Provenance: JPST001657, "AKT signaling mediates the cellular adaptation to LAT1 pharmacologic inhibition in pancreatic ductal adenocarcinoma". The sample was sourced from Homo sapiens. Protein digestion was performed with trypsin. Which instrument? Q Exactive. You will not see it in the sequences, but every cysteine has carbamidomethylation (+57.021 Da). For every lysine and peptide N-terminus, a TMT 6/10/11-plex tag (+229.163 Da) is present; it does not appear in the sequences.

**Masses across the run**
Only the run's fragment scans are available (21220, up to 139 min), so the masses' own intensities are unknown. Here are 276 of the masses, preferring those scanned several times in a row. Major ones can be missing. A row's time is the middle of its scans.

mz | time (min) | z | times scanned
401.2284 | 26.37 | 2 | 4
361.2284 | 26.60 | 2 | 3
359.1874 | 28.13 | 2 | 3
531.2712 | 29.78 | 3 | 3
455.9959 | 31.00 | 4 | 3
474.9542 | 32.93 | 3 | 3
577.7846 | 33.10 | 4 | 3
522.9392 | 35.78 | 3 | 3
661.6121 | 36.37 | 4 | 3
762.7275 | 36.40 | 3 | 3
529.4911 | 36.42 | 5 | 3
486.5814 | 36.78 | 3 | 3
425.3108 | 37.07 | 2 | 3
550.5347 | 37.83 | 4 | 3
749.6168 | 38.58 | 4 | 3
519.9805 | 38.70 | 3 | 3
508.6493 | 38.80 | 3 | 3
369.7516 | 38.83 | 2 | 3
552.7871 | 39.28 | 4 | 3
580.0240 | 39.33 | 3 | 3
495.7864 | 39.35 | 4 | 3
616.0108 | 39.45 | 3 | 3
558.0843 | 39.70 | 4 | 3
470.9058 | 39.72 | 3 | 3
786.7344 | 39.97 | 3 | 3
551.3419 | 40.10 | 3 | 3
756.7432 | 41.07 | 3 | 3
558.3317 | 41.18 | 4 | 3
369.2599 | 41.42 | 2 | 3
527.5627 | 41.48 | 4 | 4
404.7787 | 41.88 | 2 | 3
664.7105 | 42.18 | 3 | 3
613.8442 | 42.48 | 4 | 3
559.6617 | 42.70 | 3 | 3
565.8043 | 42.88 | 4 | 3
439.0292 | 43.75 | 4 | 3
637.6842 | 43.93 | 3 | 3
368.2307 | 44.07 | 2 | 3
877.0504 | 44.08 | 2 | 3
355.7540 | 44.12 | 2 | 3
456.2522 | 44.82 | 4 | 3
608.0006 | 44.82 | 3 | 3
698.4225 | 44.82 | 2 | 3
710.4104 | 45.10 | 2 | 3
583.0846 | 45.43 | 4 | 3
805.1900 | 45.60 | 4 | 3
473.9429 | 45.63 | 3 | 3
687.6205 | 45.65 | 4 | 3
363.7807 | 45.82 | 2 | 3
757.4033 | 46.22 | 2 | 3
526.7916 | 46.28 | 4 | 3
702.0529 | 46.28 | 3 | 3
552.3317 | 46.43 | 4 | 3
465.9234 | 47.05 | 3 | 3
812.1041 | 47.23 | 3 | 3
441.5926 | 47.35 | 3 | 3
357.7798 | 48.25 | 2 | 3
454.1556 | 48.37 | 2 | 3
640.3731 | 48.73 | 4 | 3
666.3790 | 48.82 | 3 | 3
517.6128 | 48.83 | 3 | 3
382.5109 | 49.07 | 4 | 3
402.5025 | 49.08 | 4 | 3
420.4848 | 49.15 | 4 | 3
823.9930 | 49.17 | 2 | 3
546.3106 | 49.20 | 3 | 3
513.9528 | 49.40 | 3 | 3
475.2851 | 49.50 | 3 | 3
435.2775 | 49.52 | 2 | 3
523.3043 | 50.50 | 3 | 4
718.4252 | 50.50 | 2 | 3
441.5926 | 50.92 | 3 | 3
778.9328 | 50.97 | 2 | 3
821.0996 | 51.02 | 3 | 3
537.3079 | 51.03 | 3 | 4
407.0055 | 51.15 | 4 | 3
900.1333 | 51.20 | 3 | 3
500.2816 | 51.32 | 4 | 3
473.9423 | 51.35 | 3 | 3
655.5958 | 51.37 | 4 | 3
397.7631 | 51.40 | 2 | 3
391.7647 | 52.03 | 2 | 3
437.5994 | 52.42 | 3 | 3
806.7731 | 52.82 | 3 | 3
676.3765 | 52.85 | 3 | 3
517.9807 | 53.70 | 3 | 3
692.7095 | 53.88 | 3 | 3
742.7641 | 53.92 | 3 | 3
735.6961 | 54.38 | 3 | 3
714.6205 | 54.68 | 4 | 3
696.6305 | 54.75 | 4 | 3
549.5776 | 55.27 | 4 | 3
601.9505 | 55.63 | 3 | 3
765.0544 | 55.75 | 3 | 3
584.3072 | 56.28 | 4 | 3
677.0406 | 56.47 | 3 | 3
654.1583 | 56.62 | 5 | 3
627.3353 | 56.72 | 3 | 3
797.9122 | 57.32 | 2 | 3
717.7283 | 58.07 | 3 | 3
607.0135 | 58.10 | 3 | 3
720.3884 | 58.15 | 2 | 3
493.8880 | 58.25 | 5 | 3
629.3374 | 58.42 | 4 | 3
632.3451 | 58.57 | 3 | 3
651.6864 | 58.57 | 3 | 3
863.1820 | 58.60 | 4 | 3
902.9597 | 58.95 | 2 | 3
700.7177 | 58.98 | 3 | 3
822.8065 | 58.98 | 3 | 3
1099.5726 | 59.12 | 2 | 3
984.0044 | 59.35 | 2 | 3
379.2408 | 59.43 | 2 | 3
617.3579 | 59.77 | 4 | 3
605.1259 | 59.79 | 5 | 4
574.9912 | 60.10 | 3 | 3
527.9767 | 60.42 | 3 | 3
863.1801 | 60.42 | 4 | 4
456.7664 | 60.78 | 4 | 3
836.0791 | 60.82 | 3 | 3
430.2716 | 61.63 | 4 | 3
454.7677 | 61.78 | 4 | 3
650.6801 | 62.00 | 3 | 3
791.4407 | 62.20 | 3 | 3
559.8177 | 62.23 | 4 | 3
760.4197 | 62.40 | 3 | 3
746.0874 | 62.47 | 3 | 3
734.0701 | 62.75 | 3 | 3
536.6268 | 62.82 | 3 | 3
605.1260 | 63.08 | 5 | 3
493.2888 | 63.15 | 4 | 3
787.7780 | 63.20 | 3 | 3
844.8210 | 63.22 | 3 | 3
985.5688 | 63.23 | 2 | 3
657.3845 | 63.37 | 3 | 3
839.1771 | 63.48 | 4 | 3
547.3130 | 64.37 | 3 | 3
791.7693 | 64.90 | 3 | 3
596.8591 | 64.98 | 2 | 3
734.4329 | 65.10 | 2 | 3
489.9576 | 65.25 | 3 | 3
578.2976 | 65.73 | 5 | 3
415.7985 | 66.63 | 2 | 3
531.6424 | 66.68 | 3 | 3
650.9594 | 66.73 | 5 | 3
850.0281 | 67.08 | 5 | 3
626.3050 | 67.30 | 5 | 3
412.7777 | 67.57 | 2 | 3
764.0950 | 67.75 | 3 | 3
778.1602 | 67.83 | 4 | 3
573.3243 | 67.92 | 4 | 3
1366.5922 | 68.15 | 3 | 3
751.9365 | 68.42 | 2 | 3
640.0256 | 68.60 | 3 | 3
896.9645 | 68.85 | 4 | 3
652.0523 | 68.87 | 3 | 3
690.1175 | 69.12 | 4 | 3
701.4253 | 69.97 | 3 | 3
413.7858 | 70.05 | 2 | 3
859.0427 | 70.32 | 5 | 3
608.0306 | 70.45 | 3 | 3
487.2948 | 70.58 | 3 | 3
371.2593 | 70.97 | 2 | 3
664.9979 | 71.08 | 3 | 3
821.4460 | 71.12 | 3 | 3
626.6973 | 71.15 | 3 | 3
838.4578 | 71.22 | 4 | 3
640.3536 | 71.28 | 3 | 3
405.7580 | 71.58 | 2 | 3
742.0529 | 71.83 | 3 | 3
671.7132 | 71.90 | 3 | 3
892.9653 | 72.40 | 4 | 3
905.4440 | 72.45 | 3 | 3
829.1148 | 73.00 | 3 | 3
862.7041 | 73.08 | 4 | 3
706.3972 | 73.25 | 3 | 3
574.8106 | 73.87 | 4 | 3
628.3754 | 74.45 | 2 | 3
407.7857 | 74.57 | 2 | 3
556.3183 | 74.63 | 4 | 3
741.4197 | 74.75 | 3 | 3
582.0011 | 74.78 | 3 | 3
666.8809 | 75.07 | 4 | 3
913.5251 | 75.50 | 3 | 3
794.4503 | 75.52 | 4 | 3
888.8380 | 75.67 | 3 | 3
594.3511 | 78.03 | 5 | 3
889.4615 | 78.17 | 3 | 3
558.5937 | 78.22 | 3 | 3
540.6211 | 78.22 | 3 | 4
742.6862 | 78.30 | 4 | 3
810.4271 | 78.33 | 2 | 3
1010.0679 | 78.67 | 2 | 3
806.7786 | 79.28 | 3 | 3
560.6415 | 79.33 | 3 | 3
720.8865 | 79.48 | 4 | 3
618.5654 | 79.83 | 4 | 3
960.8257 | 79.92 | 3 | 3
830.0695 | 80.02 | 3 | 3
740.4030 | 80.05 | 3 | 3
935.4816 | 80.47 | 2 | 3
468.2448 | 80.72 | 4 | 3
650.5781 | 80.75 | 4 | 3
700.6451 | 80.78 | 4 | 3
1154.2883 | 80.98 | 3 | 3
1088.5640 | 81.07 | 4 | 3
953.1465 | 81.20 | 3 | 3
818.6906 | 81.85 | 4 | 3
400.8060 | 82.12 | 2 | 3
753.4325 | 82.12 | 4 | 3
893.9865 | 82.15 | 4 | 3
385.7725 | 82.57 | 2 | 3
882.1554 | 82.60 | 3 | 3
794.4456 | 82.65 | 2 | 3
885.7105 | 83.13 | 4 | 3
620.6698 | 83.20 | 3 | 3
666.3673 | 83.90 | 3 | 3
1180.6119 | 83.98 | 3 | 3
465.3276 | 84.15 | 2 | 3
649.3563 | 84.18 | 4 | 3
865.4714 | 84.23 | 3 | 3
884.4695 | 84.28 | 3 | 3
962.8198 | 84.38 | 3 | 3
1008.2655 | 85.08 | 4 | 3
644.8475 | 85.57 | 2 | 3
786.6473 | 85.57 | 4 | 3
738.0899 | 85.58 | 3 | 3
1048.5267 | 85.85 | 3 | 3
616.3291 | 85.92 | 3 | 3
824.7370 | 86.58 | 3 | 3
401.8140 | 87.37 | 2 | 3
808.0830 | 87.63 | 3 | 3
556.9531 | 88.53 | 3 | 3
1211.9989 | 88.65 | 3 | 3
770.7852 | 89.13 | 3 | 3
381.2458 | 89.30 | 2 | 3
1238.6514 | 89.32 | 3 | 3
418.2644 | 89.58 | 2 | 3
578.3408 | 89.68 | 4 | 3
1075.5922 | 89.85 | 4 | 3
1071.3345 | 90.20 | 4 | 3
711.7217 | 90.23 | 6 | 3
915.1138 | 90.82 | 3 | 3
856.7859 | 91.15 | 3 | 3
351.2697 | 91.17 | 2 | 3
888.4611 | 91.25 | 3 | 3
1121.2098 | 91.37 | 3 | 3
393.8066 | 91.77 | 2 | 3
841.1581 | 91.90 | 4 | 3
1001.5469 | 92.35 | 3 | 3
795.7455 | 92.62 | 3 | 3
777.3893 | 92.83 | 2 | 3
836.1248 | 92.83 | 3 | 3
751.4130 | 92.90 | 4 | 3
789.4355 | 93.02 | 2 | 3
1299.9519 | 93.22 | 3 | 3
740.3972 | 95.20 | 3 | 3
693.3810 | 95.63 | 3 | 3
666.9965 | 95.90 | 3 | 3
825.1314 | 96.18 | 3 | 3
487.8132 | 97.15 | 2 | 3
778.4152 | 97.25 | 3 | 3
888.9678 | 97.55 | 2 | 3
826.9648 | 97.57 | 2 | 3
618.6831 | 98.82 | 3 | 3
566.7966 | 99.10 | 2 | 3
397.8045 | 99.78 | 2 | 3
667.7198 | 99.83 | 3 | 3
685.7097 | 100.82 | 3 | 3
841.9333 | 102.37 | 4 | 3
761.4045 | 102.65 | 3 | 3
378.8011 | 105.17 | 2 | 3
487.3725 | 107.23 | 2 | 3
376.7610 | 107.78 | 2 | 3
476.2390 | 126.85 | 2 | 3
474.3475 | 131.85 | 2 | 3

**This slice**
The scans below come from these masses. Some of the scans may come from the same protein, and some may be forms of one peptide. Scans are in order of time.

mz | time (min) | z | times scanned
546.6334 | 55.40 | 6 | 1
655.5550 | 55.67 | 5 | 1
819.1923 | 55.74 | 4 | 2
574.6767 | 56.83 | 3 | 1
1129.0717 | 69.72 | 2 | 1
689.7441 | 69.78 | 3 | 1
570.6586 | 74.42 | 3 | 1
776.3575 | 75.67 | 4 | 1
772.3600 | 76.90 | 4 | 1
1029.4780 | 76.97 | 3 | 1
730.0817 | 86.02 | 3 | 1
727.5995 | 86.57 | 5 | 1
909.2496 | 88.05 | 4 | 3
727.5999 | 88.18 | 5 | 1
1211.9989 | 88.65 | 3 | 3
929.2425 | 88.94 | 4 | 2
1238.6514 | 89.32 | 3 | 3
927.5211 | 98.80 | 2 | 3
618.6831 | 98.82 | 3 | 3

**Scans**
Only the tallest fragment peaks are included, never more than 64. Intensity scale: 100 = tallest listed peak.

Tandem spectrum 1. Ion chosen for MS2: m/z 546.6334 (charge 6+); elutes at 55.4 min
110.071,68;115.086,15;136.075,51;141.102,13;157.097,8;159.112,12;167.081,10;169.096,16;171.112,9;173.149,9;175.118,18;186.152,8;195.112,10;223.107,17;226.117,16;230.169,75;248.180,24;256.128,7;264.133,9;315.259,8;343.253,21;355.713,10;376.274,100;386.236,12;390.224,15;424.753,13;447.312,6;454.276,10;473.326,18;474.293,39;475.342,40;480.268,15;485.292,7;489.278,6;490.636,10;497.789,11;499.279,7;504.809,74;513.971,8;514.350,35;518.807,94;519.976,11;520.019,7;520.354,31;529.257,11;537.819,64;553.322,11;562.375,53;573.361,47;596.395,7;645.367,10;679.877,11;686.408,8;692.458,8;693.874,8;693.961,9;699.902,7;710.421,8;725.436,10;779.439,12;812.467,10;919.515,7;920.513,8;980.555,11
Hits: {"AATAARPPAPPPAPQPPS[Phospho]PTPSPPRPTLAR picked at isotope +1": "low, 55%", "AATAARPPAPPPAPQPPSPT[Phospho]PSPPRPTLAR picked at isotope +1": "very low, 5%"}
Ion assignments for the leading candidate: y1 = 175.12, whole tag = 230.17, b6 2+ = 386.24, y8 2+ = 454.28, y9-NH3 2+ = 489.28, y9 2+ = 497.79, b9 2+ = 518.81, y12 2+ = 645.37, y13-H3PO4 2+ = 679.88, b13 2+ = 699.90

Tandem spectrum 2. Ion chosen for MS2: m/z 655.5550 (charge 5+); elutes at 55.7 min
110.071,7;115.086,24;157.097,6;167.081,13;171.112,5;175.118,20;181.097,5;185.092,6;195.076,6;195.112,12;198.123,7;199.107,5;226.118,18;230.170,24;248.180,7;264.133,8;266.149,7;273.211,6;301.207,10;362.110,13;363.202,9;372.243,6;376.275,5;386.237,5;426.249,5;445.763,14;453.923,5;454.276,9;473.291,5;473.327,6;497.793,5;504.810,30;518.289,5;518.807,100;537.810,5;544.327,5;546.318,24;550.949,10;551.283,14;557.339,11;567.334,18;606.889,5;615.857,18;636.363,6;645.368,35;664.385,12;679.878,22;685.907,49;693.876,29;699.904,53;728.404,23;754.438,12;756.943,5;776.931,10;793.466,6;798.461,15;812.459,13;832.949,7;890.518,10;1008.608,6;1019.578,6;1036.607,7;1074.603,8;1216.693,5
Hits: {"AATAARPPAPPPAPQPPS[Phospho]PTPSPPRPTLAR": "medium, 80%", "AATAARPPAPPPAPQPPSPT[Phospho]PSPPRPTLAR": "very low, 15%"}
Ion assignments for the leading candidate: PS-CO internal = 157.10, PS-H2O internal = 167.08, PT-CO internal = 171.11, y1 = 175.12, PT-H2O internal = 181.10, PS internal = 185.09, PP internal = 195.11, PQ-CO internal = 198.12, PT internal = 199.11, PQ internal = 226.12, whole tag = 230.17, PPA internal = 266.15, a1 = 273.21, b1 = 301.21, PPS[Phospho] internal = 362.11, PPAP internal = 363.20, b2 = 372.24, b6 2+ = 386.24, b7-NH3 2+ = 426.25, y8-NH3 2+ = 445.76, y8 2+ = 454.28, b3 = 473.29, y9 2+ = 497.79, b9 2+ = 518.81, y10-NH3 2+ = 537.81, b4 = 544.33, y10 2+ = 546.32, y15 3+ = 550.95, y15 3+ isotope = 551.28, y5 = 557.34, b10 2+ = 567.33, b11 2+ = 615.86, y12-H2O 2+ = 636.36, y12 2+ = 645.37, b12 2+ = 664.39, y13-H3PO4 2+ = 679.88, b13 2+ = 699.90, y14-H3PO4 2+ = 728.40, b6-NH3 = 754.44, y15-H3PO4 2+ = 776.93, y7-NH3 = 793.47, b15 2+ = 812.46, y8-NH3 = 890.52, a9 = 1008.61, b9-NH3 = 1019.58, b9 = 1036.61, y10-NH3 = 1074.60

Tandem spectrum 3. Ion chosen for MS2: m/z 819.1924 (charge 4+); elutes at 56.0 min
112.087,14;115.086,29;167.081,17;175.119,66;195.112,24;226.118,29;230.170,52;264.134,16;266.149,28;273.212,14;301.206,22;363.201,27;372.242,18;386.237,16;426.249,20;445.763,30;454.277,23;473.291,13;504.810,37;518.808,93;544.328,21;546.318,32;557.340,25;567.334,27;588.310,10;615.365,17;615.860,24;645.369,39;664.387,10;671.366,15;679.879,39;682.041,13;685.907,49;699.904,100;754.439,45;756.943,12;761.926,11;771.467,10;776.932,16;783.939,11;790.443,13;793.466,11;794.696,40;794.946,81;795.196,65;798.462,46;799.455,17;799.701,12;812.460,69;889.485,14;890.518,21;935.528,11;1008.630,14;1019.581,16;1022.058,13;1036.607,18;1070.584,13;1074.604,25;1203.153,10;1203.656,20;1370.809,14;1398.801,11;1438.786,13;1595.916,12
Hits: {"AATAARPPAPPPAPQPPS[Phospho]PTPSPPRPTLAR": "fairly high, 95%"}
Ion assignments: imm R-NH3 = 112.09, y1 = 175.12, PP internal = 195.11, PQ internal = 226.12, whole tag = 230.17, PPA internal = 266.15, a1 = 273.21, b1 = 301.21, PPAP internal = 363.20, b2 = 372.24, b6 2+ = 386.24, b7-NH3 2+ = 426.25, y8-NH3 2+ = 445.76, y8 2+ = 454.28, b3 = 473.29, b9 2+ = 518.81, b4 = 544.33, y10 2+ = 546.32, y5 = 557.34, b10 2+ = 567.33, PPPAPQ internal = 588.31, b5 = 615.37, b11 2+ = 615.86, y12 2+ = 645.37, b12 2+ = 664.39, y13-H3PO4 2+ = 679.88, b13 2+ = 699.90, b6-NH3 = 754.44, b6 = 771.47, y15-H3PO4 2+ = 776.93, y7-NH3 = 793.47, precursor-H3PO4 4+ = 794.70, precursor-H3PO4 4+ isotope = 794.95, precursor-H3PO4 4+ 2nd isotope = 795.20, b15 2+ = 812.46, y17-H3PO4 2+ = 889.49, y8-NH3 = 890.52, b9-NH3 = 1019.58, y20-H3PO4 2+ = 1022.06, b9 = 1036.61, y21-H3PO4 2+ = 1070.58, y10-NH3 = 1074.60, y24-H3PO4 2+ = 1203.15, y24-H3PO4 2+ isotope = 1203.66, a13 = 1370.81, b13 = 1398.80

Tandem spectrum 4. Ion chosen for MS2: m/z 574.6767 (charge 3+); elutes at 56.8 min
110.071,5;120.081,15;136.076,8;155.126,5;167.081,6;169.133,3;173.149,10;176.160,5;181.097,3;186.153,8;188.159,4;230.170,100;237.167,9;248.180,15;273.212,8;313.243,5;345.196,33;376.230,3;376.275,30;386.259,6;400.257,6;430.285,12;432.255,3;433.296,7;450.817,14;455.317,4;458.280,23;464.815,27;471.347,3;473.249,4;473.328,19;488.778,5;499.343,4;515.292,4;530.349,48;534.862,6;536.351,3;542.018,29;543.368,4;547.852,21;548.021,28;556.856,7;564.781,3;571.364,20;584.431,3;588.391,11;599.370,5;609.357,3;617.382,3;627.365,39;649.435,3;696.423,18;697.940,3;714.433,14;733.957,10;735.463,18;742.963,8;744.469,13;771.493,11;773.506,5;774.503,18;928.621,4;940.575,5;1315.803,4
Hits: {"DILKPS[Phospho]PGK": "high, 99%"}
Ion assignments: whole tag = 230.17, b1 = 345.20, y1 = 376.28, a2 = 430.29, y2 = 433.30, b2 = 458.28, b4 2+ = 464.82, y3 = 530.35, precursor-H3PO4 3+ = 542.02, a3 = 543.37, b6-H3PO4 2+ = 547.85, b3 = 571.36, ILK internal = 584.43, y4-H3PO4 = 599.37, y5-H3PO4 = 696.42, b4 = 928.62

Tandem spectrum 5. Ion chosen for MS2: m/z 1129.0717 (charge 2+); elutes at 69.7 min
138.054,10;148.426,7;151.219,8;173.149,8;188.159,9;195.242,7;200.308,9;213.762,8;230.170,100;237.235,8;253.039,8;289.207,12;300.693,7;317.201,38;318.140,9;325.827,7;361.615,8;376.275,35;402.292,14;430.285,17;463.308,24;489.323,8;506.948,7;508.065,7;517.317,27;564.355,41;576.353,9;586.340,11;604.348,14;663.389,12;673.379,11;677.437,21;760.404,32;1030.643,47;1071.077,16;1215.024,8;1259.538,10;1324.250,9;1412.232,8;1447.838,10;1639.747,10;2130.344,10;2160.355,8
Hits: {"SLSSS[Phospho]SIGSNSTYLTSK": "low, 45%", "SLSSSS[Phospho]IGSNSTYLTSK": "very low, 30%", "SLSSSSIGS[Phospho]NSTYLTSK": "very low, 10%", "SLSSSSIGSNS[Phospho]TYLTSK": "very low, 5%"}
Ion assignments for the leading candidate: whole tag = 230.17, a1 = 289.21, b1 = 317.20, y1 = 376.28, a2 = 402.29, b2 = 430.29, y2 = 463.31, a3 = 489.32, b3 = 517.32, y3 = 564.36, a4 = 576.35, b4-H2O = 586.34, b4 = 604.35, y4 = 677.44, b6-H3PO4 = 760.40

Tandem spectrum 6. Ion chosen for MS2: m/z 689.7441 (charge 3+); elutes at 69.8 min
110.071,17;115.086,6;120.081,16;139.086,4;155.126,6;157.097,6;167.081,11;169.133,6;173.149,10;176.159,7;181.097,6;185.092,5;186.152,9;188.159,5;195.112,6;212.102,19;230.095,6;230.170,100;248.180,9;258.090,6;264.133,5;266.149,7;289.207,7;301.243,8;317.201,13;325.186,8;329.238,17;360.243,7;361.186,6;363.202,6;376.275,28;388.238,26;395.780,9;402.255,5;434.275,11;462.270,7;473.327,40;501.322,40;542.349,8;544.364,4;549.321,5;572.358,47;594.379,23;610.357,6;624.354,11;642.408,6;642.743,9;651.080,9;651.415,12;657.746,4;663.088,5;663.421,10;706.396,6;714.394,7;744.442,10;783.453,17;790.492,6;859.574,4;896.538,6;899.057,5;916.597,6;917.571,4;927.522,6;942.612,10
Hits: {"SALAPNLLTS[Phospho]GKK": "medium, 80%", "SALAPNLLT[Phospho]SGKK": "very low, 20%"}
Ion assignments for the leading candidate: whole tag = 230.17, a1 = 289.21, b1 = 317.20, PNL internal = 325.19, a2 = 360.24, y1 = 376.28, b2 = 388.24, y3 2+ = 395.78, a3 = 473.33, b3 = 501.32, a4 = 544.36, b4 = 572.36, b6 = 783.45, y4-H3PO4 = 859.57, b7 = 896.54

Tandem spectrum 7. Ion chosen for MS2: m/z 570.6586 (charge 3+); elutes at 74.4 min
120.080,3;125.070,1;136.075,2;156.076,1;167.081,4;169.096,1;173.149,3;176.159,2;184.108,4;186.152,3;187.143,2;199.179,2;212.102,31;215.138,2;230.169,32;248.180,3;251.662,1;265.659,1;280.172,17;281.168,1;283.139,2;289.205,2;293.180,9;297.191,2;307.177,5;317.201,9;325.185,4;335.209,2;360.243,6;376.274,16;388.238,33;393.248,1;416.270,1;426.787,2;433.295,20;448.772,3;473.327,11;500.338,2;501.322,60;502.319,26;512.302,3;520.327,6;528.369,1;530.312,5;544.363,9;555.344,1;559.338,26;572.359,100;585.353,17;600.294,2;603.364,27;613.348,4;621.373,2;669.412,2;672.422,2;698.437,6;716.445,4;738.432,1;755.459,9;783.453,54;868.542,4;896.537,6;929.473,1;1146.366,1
Hits: {"SALAPNLLTS[Phospho]GK": "fairly high, 90%", "SALAPNLLT[Phospho]SGK": "very low, 5%"}
Ion assignments for the leading candidate: AP internal = 169.10, PN-CO internal = 184.11, LT-CO internal = 187.14, PN internal = 212.10, LT internal = 215.14, whole tag = 230.17, y3-H3PO4 2+ = 251.66, APN internal = 283.14, a1 = 289.21, b1 = 317.20, PNL internal = 325.19, a2 = 360.24, y1 = 376.27, b2 = 388.24, y2-NH3 = 416.27, y2 = 433.30, a3 = 473.33, b3 = 501.32, y3-H3PO4 = 502.32, a4 = 544.36, b4 = 572.36, y3 = 600.29, y4-H3PO4 = 603.36, b5 = 669.41, y5-H3PO4 = 716.45, a6 = 755.46, b6 = 783.45, a7 = 868.54, b7 = 896.54

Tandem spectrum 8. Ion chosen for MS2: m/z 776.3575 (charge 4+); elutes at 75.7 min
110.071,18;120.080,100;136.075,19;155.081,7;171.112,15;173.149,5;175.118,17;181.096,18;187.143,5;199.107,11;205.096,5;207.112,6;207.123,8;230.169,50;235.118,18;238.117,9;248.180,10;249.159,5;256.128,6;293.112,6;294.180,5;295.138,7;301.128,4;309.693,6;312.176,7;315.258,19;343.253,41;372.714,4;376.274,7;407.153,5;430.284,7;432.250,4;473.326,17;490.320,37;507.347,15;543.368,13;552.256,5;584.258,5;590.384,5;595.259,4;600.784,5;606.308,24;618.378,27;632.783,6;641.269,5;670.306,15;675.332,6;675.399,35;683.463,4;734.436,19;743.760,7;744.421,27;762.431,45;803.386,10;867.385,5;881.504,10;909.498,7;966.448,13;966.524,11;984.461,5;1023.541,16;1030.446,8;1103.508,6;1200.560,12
Hits: {"IFQGSFGGPTLYENPHYQS[Phospho]PNM[Oxidation]HR": "high, 99%"}
Ion assignments: imm H = 110.07, imm F = 120.08, imm Y = 136.08, GP internal = 155.08, PT-CO internal = 171.11, y1 = 175.12, PT-H2O internal = 181.10, PT internal = 199.11, FG internal = 205.10, PH-CO internal = 207.12, whole tag = 230.17, PH internal = 235.12, GPT-H2O internal = 238.12, GPT internal = 256.13, YE internal = 293.11, HY internal = 301.13, y2 = 312.18, a1 = 315.26, b1 = 343.25, YEN internal = 407.15, b2 = 490.32, y9-H3PO4 2+ = 584.26, a3 = 590.38, y5-CH4SO = 606.31, b3 = 618.38, y10-H3PO4 2+ = 632.78, y5 = 670.31, b4 = 675.40, a5 = 734.44, b5-H2O = 744.42, b5 = 762.43, y7-H3PO4 = 867.39, a6 = 881.50, b6 = 909.50, b7 = 966.52, b8 = 1023.54, y8-H3PO4 = 1030.45

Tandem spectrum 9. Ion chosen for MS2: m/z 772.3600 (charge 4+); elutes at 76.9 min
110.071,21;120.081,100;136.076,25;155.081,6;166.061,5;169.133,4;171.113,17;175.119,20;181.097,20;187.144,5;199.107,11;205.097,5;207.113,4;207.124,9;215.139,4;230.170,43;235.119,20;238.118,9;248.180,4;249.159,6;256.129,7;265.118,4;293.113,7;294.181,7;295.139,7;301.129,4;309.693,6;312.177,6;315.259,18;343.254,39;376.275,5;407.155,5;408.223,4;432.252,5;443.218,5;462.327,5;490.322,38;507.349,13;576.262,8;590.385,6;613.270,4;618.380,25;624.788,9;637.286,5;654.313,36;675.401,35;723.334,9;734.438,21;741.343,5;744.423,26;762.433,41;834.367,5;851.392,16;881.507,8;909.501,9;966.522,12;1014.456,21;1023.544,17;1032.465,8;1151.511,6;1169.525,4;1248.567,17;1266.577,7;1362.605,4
Relative to scan 8, this peptide measures about 15.99 Da lighter. Shared peaks include that scan's b3, b4, b5, b6, b7, b8, y1 and y2. Moved by the same mass: scan 8's y5 to 654.31.
Hits: {"IFQGSFGGPTLYENPHYQS[Phospho]PNMHR": "high, 99%"}
Ion assignments: imm H = 110.07, imm F = 120.08, imm Y = 136.08, GP internal = 155.08, PT-CO internal = 171.11, y1 = 175.12, PT-H2O internal = 181.10, TL-CO internal = 187.14, PT internal = 199.11, FG internal = 205.10, PH-CO internal = 207.12, TL internal = 215.14, whole tag = 230.17, PH internal = 235.12, GPT-H2O internal = 238.12, GPT internal = 256.13, YE-CO internal = 265.12, YE internal = 293.11, HY internal = 301.13, y2 = 312.18, a1 = 315.26, b1 = 343.25, YEN internal = 407.16, y3 = 443.22, a2 = 462.33, b2 = 490.32, y9-H3PO4 2+ = 576.26, a3 = 590.39, b3 = 618.38, y10-H3PO4 2+ = 624.79, y5-NH3 = 637.29, y5 = 654.31, b4 = 675.40, y6-H3PO4 = 723.33, a5 = 734.44, b5-H2O = 744.42, b5 = 762.43, y7-H3PO4 = 851.39, a6 = 881.51, b6 = 909.50, b7 = 966.52, y8-H3PO4 = 1014.46, b8 = 1023.54, y9-H3PO4 = 1151.51, y10-H3PO4 = 1248.57, y11-H3PO4 = 1362.61

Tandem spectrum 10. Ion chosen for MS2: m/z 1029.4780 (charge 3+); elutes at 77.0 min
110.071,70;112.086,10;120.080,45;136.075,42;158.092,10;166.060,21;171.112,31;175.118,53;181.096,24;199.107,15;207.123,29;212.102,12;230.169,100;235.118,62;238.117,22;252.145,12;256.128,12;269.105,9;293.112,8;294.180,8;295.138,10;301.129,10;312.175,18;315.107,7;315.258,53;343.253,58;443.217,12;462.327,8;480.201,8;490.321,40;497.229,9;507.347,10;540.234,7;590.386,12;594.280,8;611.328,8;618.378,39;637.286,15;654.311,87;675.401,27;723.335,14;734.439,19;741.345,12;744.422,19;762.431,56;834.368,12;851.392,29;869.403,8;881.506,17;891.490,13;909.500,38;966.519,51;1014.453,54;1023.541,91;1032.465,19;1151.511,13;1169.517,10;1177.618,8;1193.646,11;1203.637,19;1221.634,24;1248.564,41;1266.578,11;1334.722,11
The same neutral mass as scan 9, in a different charge state and at about the same time. Shared peaks include that scan's b5, b6, b7, b8, y1, y2, y3 and y5.
Hits: {"IFQGSFGGPTLYENPHYQS[Phospho]PNMHR": "high, 99%"}
Ion assignments: imm H = 110.07, imm R-NH3 = 112.09, imm F = 120.08, imm Y = 136.08, y1-NH3 = 158.09, PT-CO internal = 171.11, y1 = 175.12, PT-H2O internal = 181.10, PT internal = 199.11, PH-CO internal = 207.12, NP internal = 212.10, whole tag = 230.17, PH internal = 235.12, GPT-H2O internal = 238.12, GPT internal = 256.13, MH internal = 269.11, YE internal = 293.11, HY internal = 301.13, y2 = 312.18, a1 = 315.26, b1 = 343.25, y3 = 443.22, a2 = 462.33, PNMH internal = 480.20, b2 = 490.32, y4-NH3 = 540.23, a3 = 590.39, b3 = 618.38, y5-NH3 = 637.29, y5 = 654.31, b4 = 675.40, y6-H3PO4 = 723.34, a5 = 734.44, b5-H2O = 744.42, b5 = 762.43, y7-H3PO4 = 851.39, a6 = 881.51, b6-H2O = 891.49, b6 = 909.50, b7 = 966.52, y8-H3PO4 = 1014.45, b8 = 1023.54, y9-H3PO4 = 1151.51, a10 = 1193.65, b10-H2O = 1203.64, b10 = 1221.63, y10-H3PO4 = 1248.56, b11 = 1334.72

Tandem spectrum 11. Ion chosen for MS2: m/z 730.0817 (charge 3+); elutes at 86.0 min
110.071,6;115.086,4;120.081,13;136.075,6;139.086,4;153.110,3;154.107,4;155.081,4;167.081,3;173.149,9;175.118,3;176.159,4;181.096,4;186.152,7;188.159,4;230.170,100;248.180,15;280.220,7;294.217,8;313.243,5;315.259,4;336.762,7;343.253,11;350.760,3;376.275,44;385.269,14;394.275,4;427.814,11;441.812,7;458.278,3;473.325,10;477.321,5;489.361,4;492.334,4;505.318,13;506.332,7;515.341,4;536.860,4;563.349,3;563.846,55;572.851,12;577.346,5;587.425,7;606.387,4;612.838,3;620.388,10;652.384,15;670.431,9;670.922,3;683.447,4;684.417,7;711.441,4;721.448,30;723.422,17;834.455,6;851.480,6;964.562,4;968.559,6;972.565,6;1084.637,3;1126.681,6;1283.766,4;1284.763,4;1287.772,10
Hits: {"KIS[Phospho]LEDIQAFEK": "high, 99%"}
Ion assignments: imm F = 120.08, whole tag = 230.17, b1 2+ = 294.22, b2 2+ = 350.76, y1 = 376.28, b3-H3PO4 2+ = 385.27, b4-H3PO4 2+ = 441.81, y2 = 505.32, b5-H3PO4 2+ = 506.33, b6-H3PO4 2+ = 563.85, b1 = 587.43, b6 2+ = 612.84, b7-H3PO4 2+ = 620.39, y3 = 652.38, b8-H3PO4 2+ = 684.42, y4 = 723.42, y5-NH3 = 834.46, y5 = 851.48, y6 = 964.56, b6-H3PO4 = 1126.68

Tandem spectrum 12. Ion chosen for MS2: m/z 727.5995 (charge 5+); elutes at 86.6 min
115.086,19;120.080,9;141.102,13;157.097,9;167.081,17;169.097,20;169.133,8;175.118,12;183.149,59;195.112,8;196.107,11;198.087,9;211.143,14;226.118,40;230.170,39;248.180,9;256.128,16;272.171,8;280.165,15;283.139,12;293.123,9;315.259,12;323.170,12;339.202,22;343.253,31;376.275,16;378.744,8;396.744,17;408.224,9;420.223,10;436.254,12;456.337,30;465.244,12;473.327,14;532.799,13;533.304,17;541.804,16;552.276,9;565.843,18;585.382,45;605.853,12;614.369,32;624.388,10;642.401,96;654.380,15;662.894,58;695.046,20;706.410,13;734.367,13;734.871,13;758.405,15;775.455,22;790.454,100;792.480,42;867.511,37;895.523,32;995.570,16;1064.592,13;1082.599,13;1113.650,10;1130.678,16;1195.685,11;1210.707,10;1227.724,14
Hits: {"ILEGPQQSLSGS[Phospho]PLQPIPASPPPQIPPGLRPR": "medium, 75%", "ILEGPQQSLS[Phospho]GSPLQPIPASPPPQIPPGLRPR": "very low, 25%"}
Ion assignments for the leading candidate: PA-CO internal = 141.10, PA internal = 169.10, y1 = 175.12, PL-CO internal = 183.15, PP internal = 195.11, PL internal = 211.14, PQ internal = 226.12, whole tag = 230.17, PAS internal = 256.13, y2 = 272.17, GPQ internal = 283.14, a1 = 315.26, PPQ internal = 323.17, PLQ internal = 339.20, b1 = 343.25, y7 2+ = 396.74, PPPQ internal = 420.22, PLQP internal = 436.25, b2 = 456.34, PPPQI internal = 533.30, y10 2+ = 565.84, b3 = 585.38, y11-NH3 2+ = 605.85, y11 2+ = 614.37, b4-H2O = 624.39, b4 = 642.40, y12-NH3 2+ = 654.38, y12 2+ = 662.89, y13 2+ = 706.41, y7-NH3 = 775.46, y15 2+ = 790.45, y7 = 792.48, b6 = 867.51, y17 2+ = 895.52, b7 = 995.57, b8-H2O = 1064.59, b8 = 1082.60, y10-NH3 = 1113.65, y10 = 1130.68, b9 = 1195.69, y11-NH3 = 1210.71, y11 = 1227.72

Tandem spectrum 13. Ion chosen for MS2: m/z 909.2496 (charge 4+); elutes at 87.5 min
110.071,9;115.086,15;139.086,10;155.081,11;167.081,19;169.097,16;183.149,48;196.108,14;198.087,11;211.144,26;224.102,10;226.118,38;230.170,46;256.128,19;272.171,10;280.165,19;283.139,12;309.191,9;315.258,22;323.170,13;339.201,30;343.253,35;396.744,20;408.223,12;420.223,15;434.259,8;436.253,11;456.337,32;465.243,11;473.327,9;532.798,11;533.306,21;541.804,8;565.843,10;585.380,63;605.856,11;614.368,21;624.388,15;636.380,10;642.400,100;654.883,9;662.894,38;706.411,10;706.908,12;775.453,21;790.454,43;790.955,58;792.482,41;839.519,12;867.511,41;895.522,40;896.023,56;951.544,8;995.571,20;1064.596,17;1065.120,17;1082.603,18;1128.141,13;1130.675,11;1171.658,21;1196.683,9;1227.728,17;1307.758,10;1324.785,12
Hits: {"ILEGPQQSLSGS[Phospho]PLQPIPASPPPQIPPGLRPR": "medium, 65%", "ILEGPQQSLS[Phospho]GSPLQPIPASPPPQIPPGLRPR": "very low, 25%"}
Ion assignments for the leading candidate: GP internal = 155.08, PA internal = 169.10, PL-CO internal = 183.15, PL internal = 211.14, PQ internal = 226.12, whole tag = 230.17, PAS internal = 256.13, y2 = 272.17, GPQ internal = 283.14, a1 = 315.26, PPQ internal = 323.17, PLQ internal = 339.20, b1 = 343.25, y7 2+ = 396.74, PPPQ internal = 420.22, PLQP internal = 436.25, b2 = 456.34, PPPQI internal = 533.31, y10 2+ = 565.84, b3 = 585.38, y11-NH3 2+ = 605.86, y11 2+ = 614.37, b4-H2O = 624.39, b4 = 642.40, y12 2+ = 662.89, y13 2+ = 706.41, y13 2+ isotope = 706.91, y7-NH3 = 775.45, y15 2+ = 790.45, y15 2+ isotope = 790.96, y7 = 792.48, a6 = 839.52, b6 = 867.51, y17 2+ = 895.52, y17 2+ isotope = 896.02, b7 = 995.57, b8-H2O = 1064.60, b8 = 1082.60, y10 = 1130.68, y11 = 1227.73, y12-NH3 = 1307.76, y12 = 1324.79

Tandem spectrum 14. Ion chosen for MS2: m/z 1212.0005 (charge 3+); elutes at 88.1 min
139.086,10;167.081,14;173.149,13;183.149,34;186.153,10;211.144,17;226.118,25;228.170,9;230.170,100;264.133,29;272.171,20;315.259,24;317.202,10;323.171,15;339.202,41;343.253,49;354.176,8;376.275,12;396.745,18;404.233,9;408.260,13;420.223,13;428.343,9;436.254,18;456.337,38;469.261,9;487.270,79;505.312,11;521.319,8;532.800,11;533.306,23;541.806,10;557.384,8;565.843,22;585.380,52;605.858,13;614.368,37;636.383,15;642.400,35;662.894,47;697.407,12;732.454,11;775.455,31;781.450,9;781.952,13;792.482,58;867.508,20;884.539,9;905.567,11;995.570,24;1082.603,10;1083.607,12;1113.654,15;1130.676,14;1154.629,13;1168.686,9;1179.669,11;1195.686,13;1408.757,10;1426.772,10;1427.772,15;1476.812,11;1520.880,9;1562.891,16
Hits: {"ILEGPQQSLSGSPLQPIPAS[Phospho]PPPQIPPGLRPR": "high, 99%"}
Ion assignments: PL-CO internal = 183.15, PL internal = 211.14, PQ internal = 226.12, whole tag = 230.17, y2 = 272.17, a1 = 315.26, PPQ internal = 323.17, PLQ internal = 339.20, b1 = 343.25, PQQ internal = 354.18, y7 2+ = 396.75, PPPQ internal = 420.22, a2 = 428.34, PLQP internal = 436.25, b2 = 456.34, PPGLR internal = 521.32, PPPQI internal = 533.31, a3 = 557.38, y10 2+ = 565.84, b3 = 585.38, y11-NH3 2+ = 605.86, y11 2+ = 614.37, b4 = 642.40, y12 2+ = 662.89, y13-H3PO4 2+ = 697.41, y7-NH3 = 775.46, y15-H3PO4 2+ = 781.45, y15-H3PO4 2+ isotope = 781.95, y7 = 792.48, b6 = 867.51, y8 = 905.57, b7 = 995.57, b8 = 1082.60, b8 isotope = 1083.61, y10-NH3 = 1113.65, y10 = 1130.68, b9 = 1195.69, b12-H2O = 1408.76, b12 = 1426.77, b12 isotope = 1427.77

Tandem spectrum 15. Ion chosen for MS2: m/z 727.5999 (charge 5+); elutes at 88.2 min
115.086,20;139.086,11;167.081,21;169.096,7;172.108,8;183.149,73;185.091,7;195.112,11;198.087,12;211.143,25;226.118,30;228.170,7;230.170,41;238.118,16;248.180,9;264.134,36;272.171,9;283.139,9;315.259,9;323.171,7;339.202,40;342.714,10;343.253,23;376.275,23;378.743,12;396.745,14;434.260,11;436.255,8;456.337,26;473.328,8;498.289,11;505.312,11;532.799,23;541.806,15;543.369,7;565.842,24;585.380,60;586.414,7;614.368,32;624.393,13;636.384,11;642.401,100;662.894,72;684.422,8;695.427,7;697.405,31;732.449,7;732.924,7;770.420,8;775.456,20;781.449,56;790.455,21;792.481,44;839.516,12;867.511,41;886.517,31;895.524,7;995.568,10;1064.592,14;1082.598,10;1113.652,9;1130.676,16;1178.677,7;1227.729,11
Same neutral mass as scan 14, at another charge and at about the same time. Shared peaks include that scan's b8, y2, y7, y7 2+, y10, y10 2+, y11 2+ and y12 2+.
Hits: {"ILEGPQQSLSGSPLQPIPAS[Phospho]PPPQIPPGLRPR": "high, 98%"}
Ion assignments: SP-H2O internal = 167.08, PA internal = 169.10, PL-CO internal = 183.15, SP internal = 185.09, PP internal = 195.11, PL internal = 211.14, PQ internal = 226.12, whole tag = 230.17, y2 = 272.17, GPQ internal = 283.14, a1 = 315.26, PPQ internal = 323.17, PLQ internal = 339.20, b1 = 343.25, y7 2+ = 396.75, PLQP internal = 436.26, b2 = 456.34, y10 2+ = 565.84, b3 = 585.38, y11 2+ = 614.37, b4-H2O = 624.39, b4 = 642.40, y12 2+ = 662.89, y6 = 695.43, y13-H3PO4 2+ = 697.41, y14-H3PO4 2+ = 732.92, y7-NH3 = 775.46, y15-H3PO4 2+ = 781.45, y7 = 792.48, a6 = 839.52, b6 = 867.51, y17-H3PO4 2+ = 886.52, b7 = 995.57, b8-H2O = 1064.59, b8 = 1082.60, y10-NH3 = 1113.65, y10 = 1130.68, y11 = 1227.73

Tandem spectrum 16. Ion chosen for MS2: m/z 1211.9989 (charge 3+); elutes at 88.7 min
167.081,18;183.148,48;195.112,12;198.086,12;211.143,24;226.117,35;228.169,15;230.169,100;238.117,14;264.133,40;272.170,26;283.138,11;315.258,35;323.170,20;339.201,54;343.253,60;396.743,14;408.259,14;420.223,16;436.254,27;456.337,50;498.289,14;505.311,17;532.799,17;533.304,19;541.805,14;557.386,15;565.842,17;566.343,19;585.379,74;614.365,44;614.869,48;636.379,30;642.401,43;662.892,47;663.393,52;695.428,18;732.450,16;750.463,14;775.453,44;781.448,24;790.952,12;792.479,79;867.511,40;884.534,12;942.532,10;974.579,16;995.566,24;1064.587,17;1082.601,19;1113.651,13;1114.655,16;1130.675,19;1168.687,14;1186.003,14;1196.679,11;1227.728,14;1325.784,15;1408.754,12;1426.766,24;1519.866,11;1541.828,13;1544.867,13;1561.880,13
Same precursor as scan 14. Shared peaks include that scan's b12, y2, y7, y7 2+, y10, y10 2+, y11 2+ and y12 2+.
Hits: {"ILEGPQQSLSGSPLQPIPAS[Phospho]PPPQIPPGLRPR": "fairly high, 90%"}
Ion assignments: PL-CO internal = 183.15, PP internal = 195.11, PL internal = 211.14, PQ internal = 226.12, whole tag = 230.17, y2 = 272.17, GPQ internal = 283.14, a1 = 315.26, PPQ internal = 323.17, PLQ internal = 339.20, b1 = 343.25, y7 2+ = 396.74, PPPQ internal = 420.22, PLQP internal = 436.25, b2 = 456.34, PPPQI internal = 533.30, a3 = 557.39, y10 2+ = 565.84, y10 2+ isotope = 566.34, b3 = 585.38, y11 2+ = 614.37, y11 2+ isotope = 614.87, b4 = 642.40, y12 2+ = 662.89, y12 2+ isotope = 663.39, y6 = 695.43, y7-NH3 = 775.45, y15-H3PO4 2+ = 781.45, y7 = 792.48, b6 = 867.51, b7 = 995.57, b8-H2O = 1064.59, b8 = 1082.60, y10-NH3 = 1113.65, y10-NH3 isotope = 1114.66, y10 = 1130.68, y11 = 1227.73, b12-H2O = 1408.75, b12 = 1426.77, y15-H3PO4 = 1561.88

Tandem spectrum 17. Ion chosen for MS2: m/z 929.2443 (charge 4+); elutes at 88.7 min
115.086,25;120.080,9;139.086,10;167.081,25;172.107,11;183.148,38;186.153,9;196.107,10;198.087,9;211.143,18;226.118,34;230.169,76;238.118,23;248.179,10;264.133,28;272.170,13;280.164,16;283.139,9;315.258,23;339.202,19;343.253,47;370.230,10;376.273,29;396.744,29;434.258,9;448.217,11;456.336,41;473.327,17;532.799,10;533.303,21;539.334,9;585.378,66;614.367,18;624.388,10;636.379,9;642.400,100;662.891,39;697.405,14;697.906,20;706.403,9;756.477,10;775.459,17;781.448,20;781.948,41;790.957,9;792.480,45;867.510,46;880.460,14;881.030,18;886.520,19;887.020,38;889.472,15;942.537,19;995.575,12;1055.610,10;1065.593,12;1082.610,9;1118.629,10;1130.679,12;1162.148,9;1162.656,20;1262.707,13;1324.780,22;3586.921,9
Relative to scan 14, this peptide measures about 79.97 Da heavier. Recurring here: that scan's b6, b7, y2, y7, y7 2+, y10, y11 2+ and y12 2+.
Hits: {"ILEGPQQSLSGS[Phospho]PLQPIPAS[Phospho]PPPQIPPGLRPR": "low, 60%", "ILEGPQQS[Phospho]LSGSPLQPIPAS[Phospho]PPPQIPPGLRPR": "very low, 30%", "ILEGPQQSLS[Phospho]GSPLQPIPAS[Phospho]PPPQIPPGLRPR": "very low, 10%"}
Ion assignments for the leading candidate: PL-CO internal = 183.15, PL internal = 211.14, PQ internal = 226.12, whole tag = 230.17, y2 = 272.17, GPQ internal = 283.14, a1 = 315.26, PLQ internal = 339.20, b1 = 343.25, y7 2+ = 396.74, b2 = 456.34, PPPQI internal = 533.30, b3 = 585.38, y11 2+ = 614.37, b4-H2O = 624.39, b4 = 642.40, y12 2+ = 662.89, y13-H3PO4 2+ = 697.41, y13-H3PO4 2+ isotope = 697.91, y7-NH3 = 775.46, y15-H3PO4 2+ = 781.45, y7 = 792.48, b6 = 867.51, y17-H3PO4 2+ = 886.52, y17-H3PO4 2+ isotope = 887.02, b7 = 995.58, y20-H3PO4 2+ = 1055.61, y10 = 1130.68, y12 = 1324.78

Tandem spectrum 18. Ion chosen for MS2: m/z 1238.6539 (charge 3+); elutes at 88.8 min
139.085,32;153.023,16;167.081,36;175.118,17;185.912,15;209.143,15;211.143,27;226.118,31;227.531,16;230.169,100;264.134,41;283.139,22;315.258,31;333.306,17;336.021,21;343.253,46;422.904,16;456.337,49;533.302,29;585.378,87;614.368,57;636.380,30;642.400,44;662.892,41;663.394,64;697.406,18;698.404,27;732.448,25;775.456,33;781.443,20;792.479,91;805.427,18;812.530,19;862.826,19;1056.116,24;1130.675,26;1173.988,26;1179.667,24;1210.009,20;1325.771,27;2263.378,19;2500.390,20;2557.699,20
Hits: {"ILEGPQQSLSGS[Phospho]PLQPIPAS[Phospho]PPPQIPPGLRPR": "low, 45%", "ILEGPQQS[Phospho]LSGSPLQPIPAS[Phospho]PPPQIPPGLRPR": "very low, 35%", "ILEGPQQSLS[Phospho]GSPLQPIPAS[Phospho]PPPQIPPGLRPR": "very low, 10%"}
Ion assignments for the leading candidate: y1 = 175.12, PL internal = 211.14, PQ internal = 226.12, whole tag = 230.17, GPQ internal = 283.14, a1 = 315.26, b1 = 343.25, b2 = 456.34, PPPQI internal = 533.30, b3 = 585.38, y11 2+ = 614.37, b4 = 642.40, y12 2+ = 662.89, y12 2+ isotope = 663.39, y13-H3PO4 2+ = 697.41, y7-NH3 = 775.46, y15-H3PO4 2+ = 781.44, y7 = 792.48, y10 = 1130.68

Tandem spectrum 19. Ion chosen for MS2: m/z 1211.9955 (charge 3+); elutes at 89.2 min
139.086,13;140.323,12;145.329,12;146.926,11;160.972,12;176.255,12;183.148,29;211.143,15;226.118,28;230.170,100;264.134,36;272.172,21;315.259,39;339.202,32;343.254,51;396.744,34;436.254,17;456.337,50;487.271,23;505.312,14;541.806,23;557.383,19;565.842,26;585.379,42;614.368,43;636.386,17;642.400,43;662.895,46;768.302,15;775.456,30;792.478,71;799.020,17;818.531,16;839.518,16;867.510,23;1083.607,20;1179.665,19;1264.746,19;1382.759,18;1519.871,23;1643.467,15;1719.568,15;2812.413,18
The same neutral mass as scan 15, in a different charge state. The peaks in common include scan 15's b4, b6, y2, y7, y7 2+, y10 2+, y11 2+ and y12 2+.
Hits: {"ILEGPQQSLSGSPLQPIPAS[Phospho]PPPQIPPGLRPR": "low, 60%", "ILEGPQQSLSGS[Phospho]PLQPIPASPPPQIPPGLRPR": "very low, 20%", "ILEGPQQSLS[Phospho]GSPLQPIPASPPPQIPPGLRPR": "very low, 5%"}
Ion assignments for the leading candidate: PL-CO internal = 183.15, PL internal = 211.14, PQ internal = 226.12, whole tag = 230.17, y2 = 272.17, a1 = 315.26, PLQ internal = 339.20, b1 = 343.25, y7 2+ = 396.74, PLQP internal = 436.25, b2 = 456.34, a3 = 557.38, y10 2+ = 565.84, b3 = 585.38, y11 2+ = 614.37, b4 = 642.40, y12 2+ = 662.90, y7-NH3 = 775.46, y7 = 792.48, a6 = 839.52, b6 = 867.51

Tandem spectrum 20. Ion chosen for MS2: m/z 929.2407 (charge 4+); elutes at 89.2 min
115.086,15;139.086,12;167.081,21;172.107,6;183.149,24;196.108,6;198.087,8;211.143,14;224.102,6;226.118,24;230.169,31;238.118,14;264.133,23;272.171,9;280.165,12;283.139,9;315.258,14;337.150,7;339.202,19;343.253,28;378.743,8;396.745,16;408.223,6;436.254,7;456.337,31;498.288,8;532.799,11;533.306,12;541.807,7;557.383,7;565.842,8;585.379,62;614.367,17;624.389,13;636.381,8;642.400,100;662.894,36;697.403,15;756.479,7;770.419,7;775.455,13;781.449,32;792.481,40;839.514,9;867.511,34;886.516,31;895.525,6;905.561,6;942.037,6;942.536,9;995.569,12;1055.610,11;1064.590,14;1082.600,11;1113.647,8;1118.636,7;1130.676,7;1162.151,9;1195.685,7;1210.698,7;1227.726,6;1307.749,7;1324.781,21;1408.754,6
Against scan 14, the neutral mass is about 79.95 Da heavier. Recurring here: scan 14's y2, y7, y7 2+, y8, y10, y10 2+, y11 2+ and y12 2+.
Hits: {"ILEGPQQSLSGS[Phospho]PLQPIPAS[Phospho]PPPQIPPGLRPR": "fairly high, 85%", "ILEGPQQSLS[Phospho]GSPLQPIPAS[Phospho]PPPQIPPGLRPR": "very low, 10%"}
Ion assignments for the leading candidate: PL-CO internal = 183.15, PL internal = 211.14, PQ internal = 226.12, whole tag = 230.17, y2 = 272.17, GPQ internal = 283.14, a1 = 315.26, PLQ internal = 339.20, b1 = 343.25, y7 2+ = 396.75, PLQP internal = 436.25, b2 = 456.34, PPPQI internal = 533.31, a3 = 557.38, y10 2+ = 565.84, b3 = 585.38, y11 2+ = 614.37, b4-H2O = 624.39, b4 = 642.40, y12 2+ = 662.89, y13-H3PO4 2+ = 697.40, y7-NH3 = 775.46, y15-H3PO4 2+ = 781.45, y7 = 792.48, a6 = 839.51, b6 = 867.51, y17-H3PO4 2+ = 886.52, y8 = 905.56, b7 = 995.57, y20-H3PO4 2+ = 1055.61, b8-H2O = 1064.59, b8 = 1082.60, y10-NH3 = 1113.65, y10 = 1130.68, b9 = 1195.69, y11-NH3 = 1210.70, y11 = 1227.73, y12-NH3 = 1307.75, y12 = 1324.78, b12-H3PO4 = 1408.75

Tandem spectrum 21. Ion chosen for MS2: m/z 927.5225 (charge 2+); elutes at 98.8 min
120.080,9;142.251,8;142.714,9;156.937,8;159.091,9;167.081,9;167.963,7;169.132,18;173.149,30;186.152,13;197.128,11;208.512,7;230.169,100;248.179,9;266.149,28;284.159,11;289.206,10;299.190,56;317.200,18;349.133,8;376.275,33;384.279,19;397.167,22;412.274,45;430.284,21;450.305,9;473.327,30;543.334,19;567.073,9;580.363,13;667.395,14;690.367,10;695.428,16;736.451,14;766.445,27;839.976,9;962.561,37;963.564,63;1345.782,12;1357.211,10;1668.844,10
Hits: {"S[Phospho]LPVSVPVWGFK": "low, 60%", "SLPVS[Phospho]VPVWGFK": "very low, 35%"}
Ion assignments for the leading candidate: imm F = 120.08, imm W = 159.09, whole tag = 230.17, PVS-H2O internal = 266.15, PVS internal = 284.16, y1 = 376.28, b1 = 397.17, b2-H3PO4 = 412.27, y3 = 580.36, b5-H3PO4 = 695.43, y4 = 766.45, y6 = 962.56

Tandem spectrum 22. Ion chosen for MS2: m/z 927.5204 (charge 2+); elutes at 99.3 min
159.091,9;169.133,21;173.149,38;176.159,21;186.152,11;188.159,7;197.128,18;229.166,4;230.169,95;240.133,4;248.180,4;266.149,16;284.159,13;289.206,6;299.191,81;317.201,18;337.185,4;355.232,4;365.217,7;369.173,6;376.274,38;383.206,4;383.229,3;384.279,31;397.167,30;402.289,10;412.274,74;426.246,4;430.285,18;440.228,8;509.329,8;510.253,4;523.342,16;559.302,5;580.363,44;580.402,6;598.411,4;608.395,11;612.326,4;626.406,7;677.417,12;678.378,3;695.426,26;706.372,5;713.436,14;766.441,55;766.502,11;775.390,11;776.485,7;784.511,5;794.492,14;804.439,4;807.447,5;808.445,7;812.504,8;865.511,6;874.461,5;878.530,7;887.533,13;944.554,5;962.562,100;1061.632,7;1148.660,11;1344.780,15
Hits: {"S[Phospho]LPVSVPVWGFK": "high, 99%"}
Ion assignments: imm W = 159.09, PV-CO internal = 169.13, PV internal = 197.13, whole tag = 230.17, PVS-H2O internal = 266.15, PVS internal = 284.16, a1 = 369.17, y1 = 376.27, PVW internal = 383.21, PVSV internal = 383.23, b1 = 397.17, b2-H3PO4 = 412.27, PVWG internal = 440.23, b3-H3PO4 = 509.33, b2 = 510.25, y2 = 523.34, y3 = 580.36, b4-H3PO4 = 608.40, a4 = 678.38, b5-H3PO4 = 695.43, b4 = 706.37, y4 = 766.44, b5-H2O = 775.39, b6-H3PO4 = 794.49, y5 = 865.51, b6-H2O = 874.46, precursor-H3PO4 2+ = 878.53, y6 = 962.56, y7 = 1061.63, y8 = 1148.66, y10 = 1344.78

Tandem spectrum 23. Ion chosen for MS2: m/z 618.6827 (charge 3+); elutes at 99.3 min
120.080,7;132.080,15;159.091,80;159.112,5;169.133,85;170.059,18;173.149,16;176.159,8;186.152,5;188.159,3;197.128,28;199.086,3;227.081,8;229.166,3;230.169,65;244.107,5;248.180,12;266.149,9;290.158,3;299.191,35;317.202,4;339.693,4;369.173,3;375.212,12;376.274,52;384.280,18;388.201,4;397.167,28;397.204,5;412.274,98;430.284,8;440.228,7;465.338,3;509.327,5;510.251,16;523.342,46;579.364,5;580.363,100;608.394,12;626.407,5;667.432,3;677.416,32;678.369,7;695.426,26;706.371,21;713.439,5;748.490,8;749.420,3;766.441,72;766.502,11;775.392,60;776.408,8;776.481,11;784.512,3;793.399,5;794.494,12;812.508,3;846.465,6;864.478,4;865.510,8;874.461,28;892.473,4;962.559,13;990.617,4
Same neutral mass as scan 22, in a different charge state and at about the same time. The peaks in common include that scan's b2, b4, y1, y2, y3, y4, y5 and y6.
Hits: {"S[Phospho]LPVSVPVWGFK": "high, 99%"}
Ion assignments: imm F = 120.08, imm W = 159.09, PV-CO internal = 169.13, PV internal = 197.13, whole tag = 230.17, WG internal = 244.11, a1 = 369.17, y4-NH3 2+ = 375.21, y1 = 376.27, b1 = 397.17, b2-H3PO4 = 412.27, PVWG internal = 440.23, b3-H3PO4 = 509.33, b2 = 510.25, y2 = 523.34, y3 = 580.36, b4-H3PO4 = 608.39, b5-H3PO4 = 695.43, b4 = 706.37, y4-NH3 = 749.42, y4 = 766.44, b5-H2O = 775.39, b5 = 793.40, b6-H3PO4 = 794.49, a6 = 864.48, y5 = 865.51, b6-H2O = 874.46, b6 = 892.47, y6 = 962.56, b8-H3PO4 = 990.62

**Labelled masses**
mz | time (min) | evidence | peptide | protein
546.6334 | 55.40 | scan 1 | AATAARPPAPPPAPQPPS[Phospho]PTPSPPRPTLAR picked at isotope +1 (uncertain) | AKT1S1, if the peptide is right
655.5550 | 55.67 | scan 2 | AATAARPPAPPPAPQPPS[Phospho]PTPSPPRPTLAR (site uncertain) | AKT1S1
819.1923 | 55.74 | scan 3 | AATAARPPAPPPAPQPPS[Phospho]PTPSPPRPTLAR | AKT1S1
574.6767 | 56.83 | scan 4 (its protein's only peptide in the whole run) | DILKPS[Phospho]PGK | SLC6A6 (rests on one peptide)
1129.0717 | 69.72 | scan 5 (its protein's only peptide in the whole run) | SLSSS[Phospho]SIGSNSTYLTSK (site uncertain) | ADGRG6 (rests on one peptide)
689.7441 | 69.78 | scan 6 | SALAPNLLTS[Phospho]GKK (site uncertain) | POLR1G
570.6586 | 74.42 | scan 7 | SALAPNLLTS[Phospho]GK (site uncertain) | POLR1G
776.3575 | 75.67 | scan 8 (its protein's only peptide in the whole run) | IFQGSFGGPTLYENPHYQS[Phospho]PNM[Oxidation]HR | BRIX1 (rests on one peptide)
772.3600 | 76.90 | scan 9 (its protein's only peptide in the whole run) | IFQGSFGGPTLYENPHYQS[Phospho]PNMHR | BRIX1 (rests on one peptide)
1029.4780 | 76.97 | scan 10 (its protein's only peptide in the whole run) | IFQGSFGGPTLYENPHYQS[Phospho]PNMHR | BRIX1 (rests on one peptide)
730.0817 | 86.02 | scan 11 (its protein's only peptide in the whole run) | KIS[Phospho]LEDIQAFEK | DNAJC9 (rests on one peptide)
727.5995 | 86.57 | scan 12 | ILEGPQQSLSGS[Phospho]PLQPIPASPPPQIPPGLRPR (site uncertain) | POLR1G
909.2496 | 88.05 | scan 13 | ILEGPQQSLSGS[Phospho]PLQPIPASPPPQIPPGLRPR (site uncertain) | POLR1G
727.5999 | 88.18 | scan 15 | ILEGPQQSLSGSPLQPIPAS[Phospho]PPPQIPPGLRPR | POLR1G
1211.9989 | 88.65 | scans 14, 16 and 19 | ILEGPQQSLSGSPLQPIPAS[Phospho]PPPQIPPGLRPR | POLR1G
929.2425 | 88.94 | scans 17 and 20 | ILEGPQQSLSGS[Phospho]PLQPIPAS[Phospho]PPPQIPPGLRPR (site uncertain) | POLR1G
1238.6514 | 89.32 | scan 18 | ILEGPQQSLSGS[Phospho]PLQPIPAS[Phospho]PPPQIPPGLRPR (site uncertain) | POLR1G
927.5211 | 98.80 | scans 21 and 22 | S[Phospho]LPVSVPVWGFK | AKT1S1
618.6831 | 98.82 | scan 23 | S[Phospho]LPVSVPVWGFK | AKT1S1

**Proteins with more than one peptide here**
- Scans 2, 3, 21, 22 and 23: 2 peptides of Proline-rich AKT1 substrate 1 (AKT1S1, Q96B36). These scans cover residues 71-100 and 183-194 of its 256 residues. Scan 1 may belong here too.
- Scans 6, 7, 12, 13, 14, 15, 16, 17, 18, 19 and 20: 3 peptides of DNA-directed RNA polymerase I subunit RPA34 (POLR1G, O15446). These scans cover residues 117-148 and 163-175 of its 510 residues.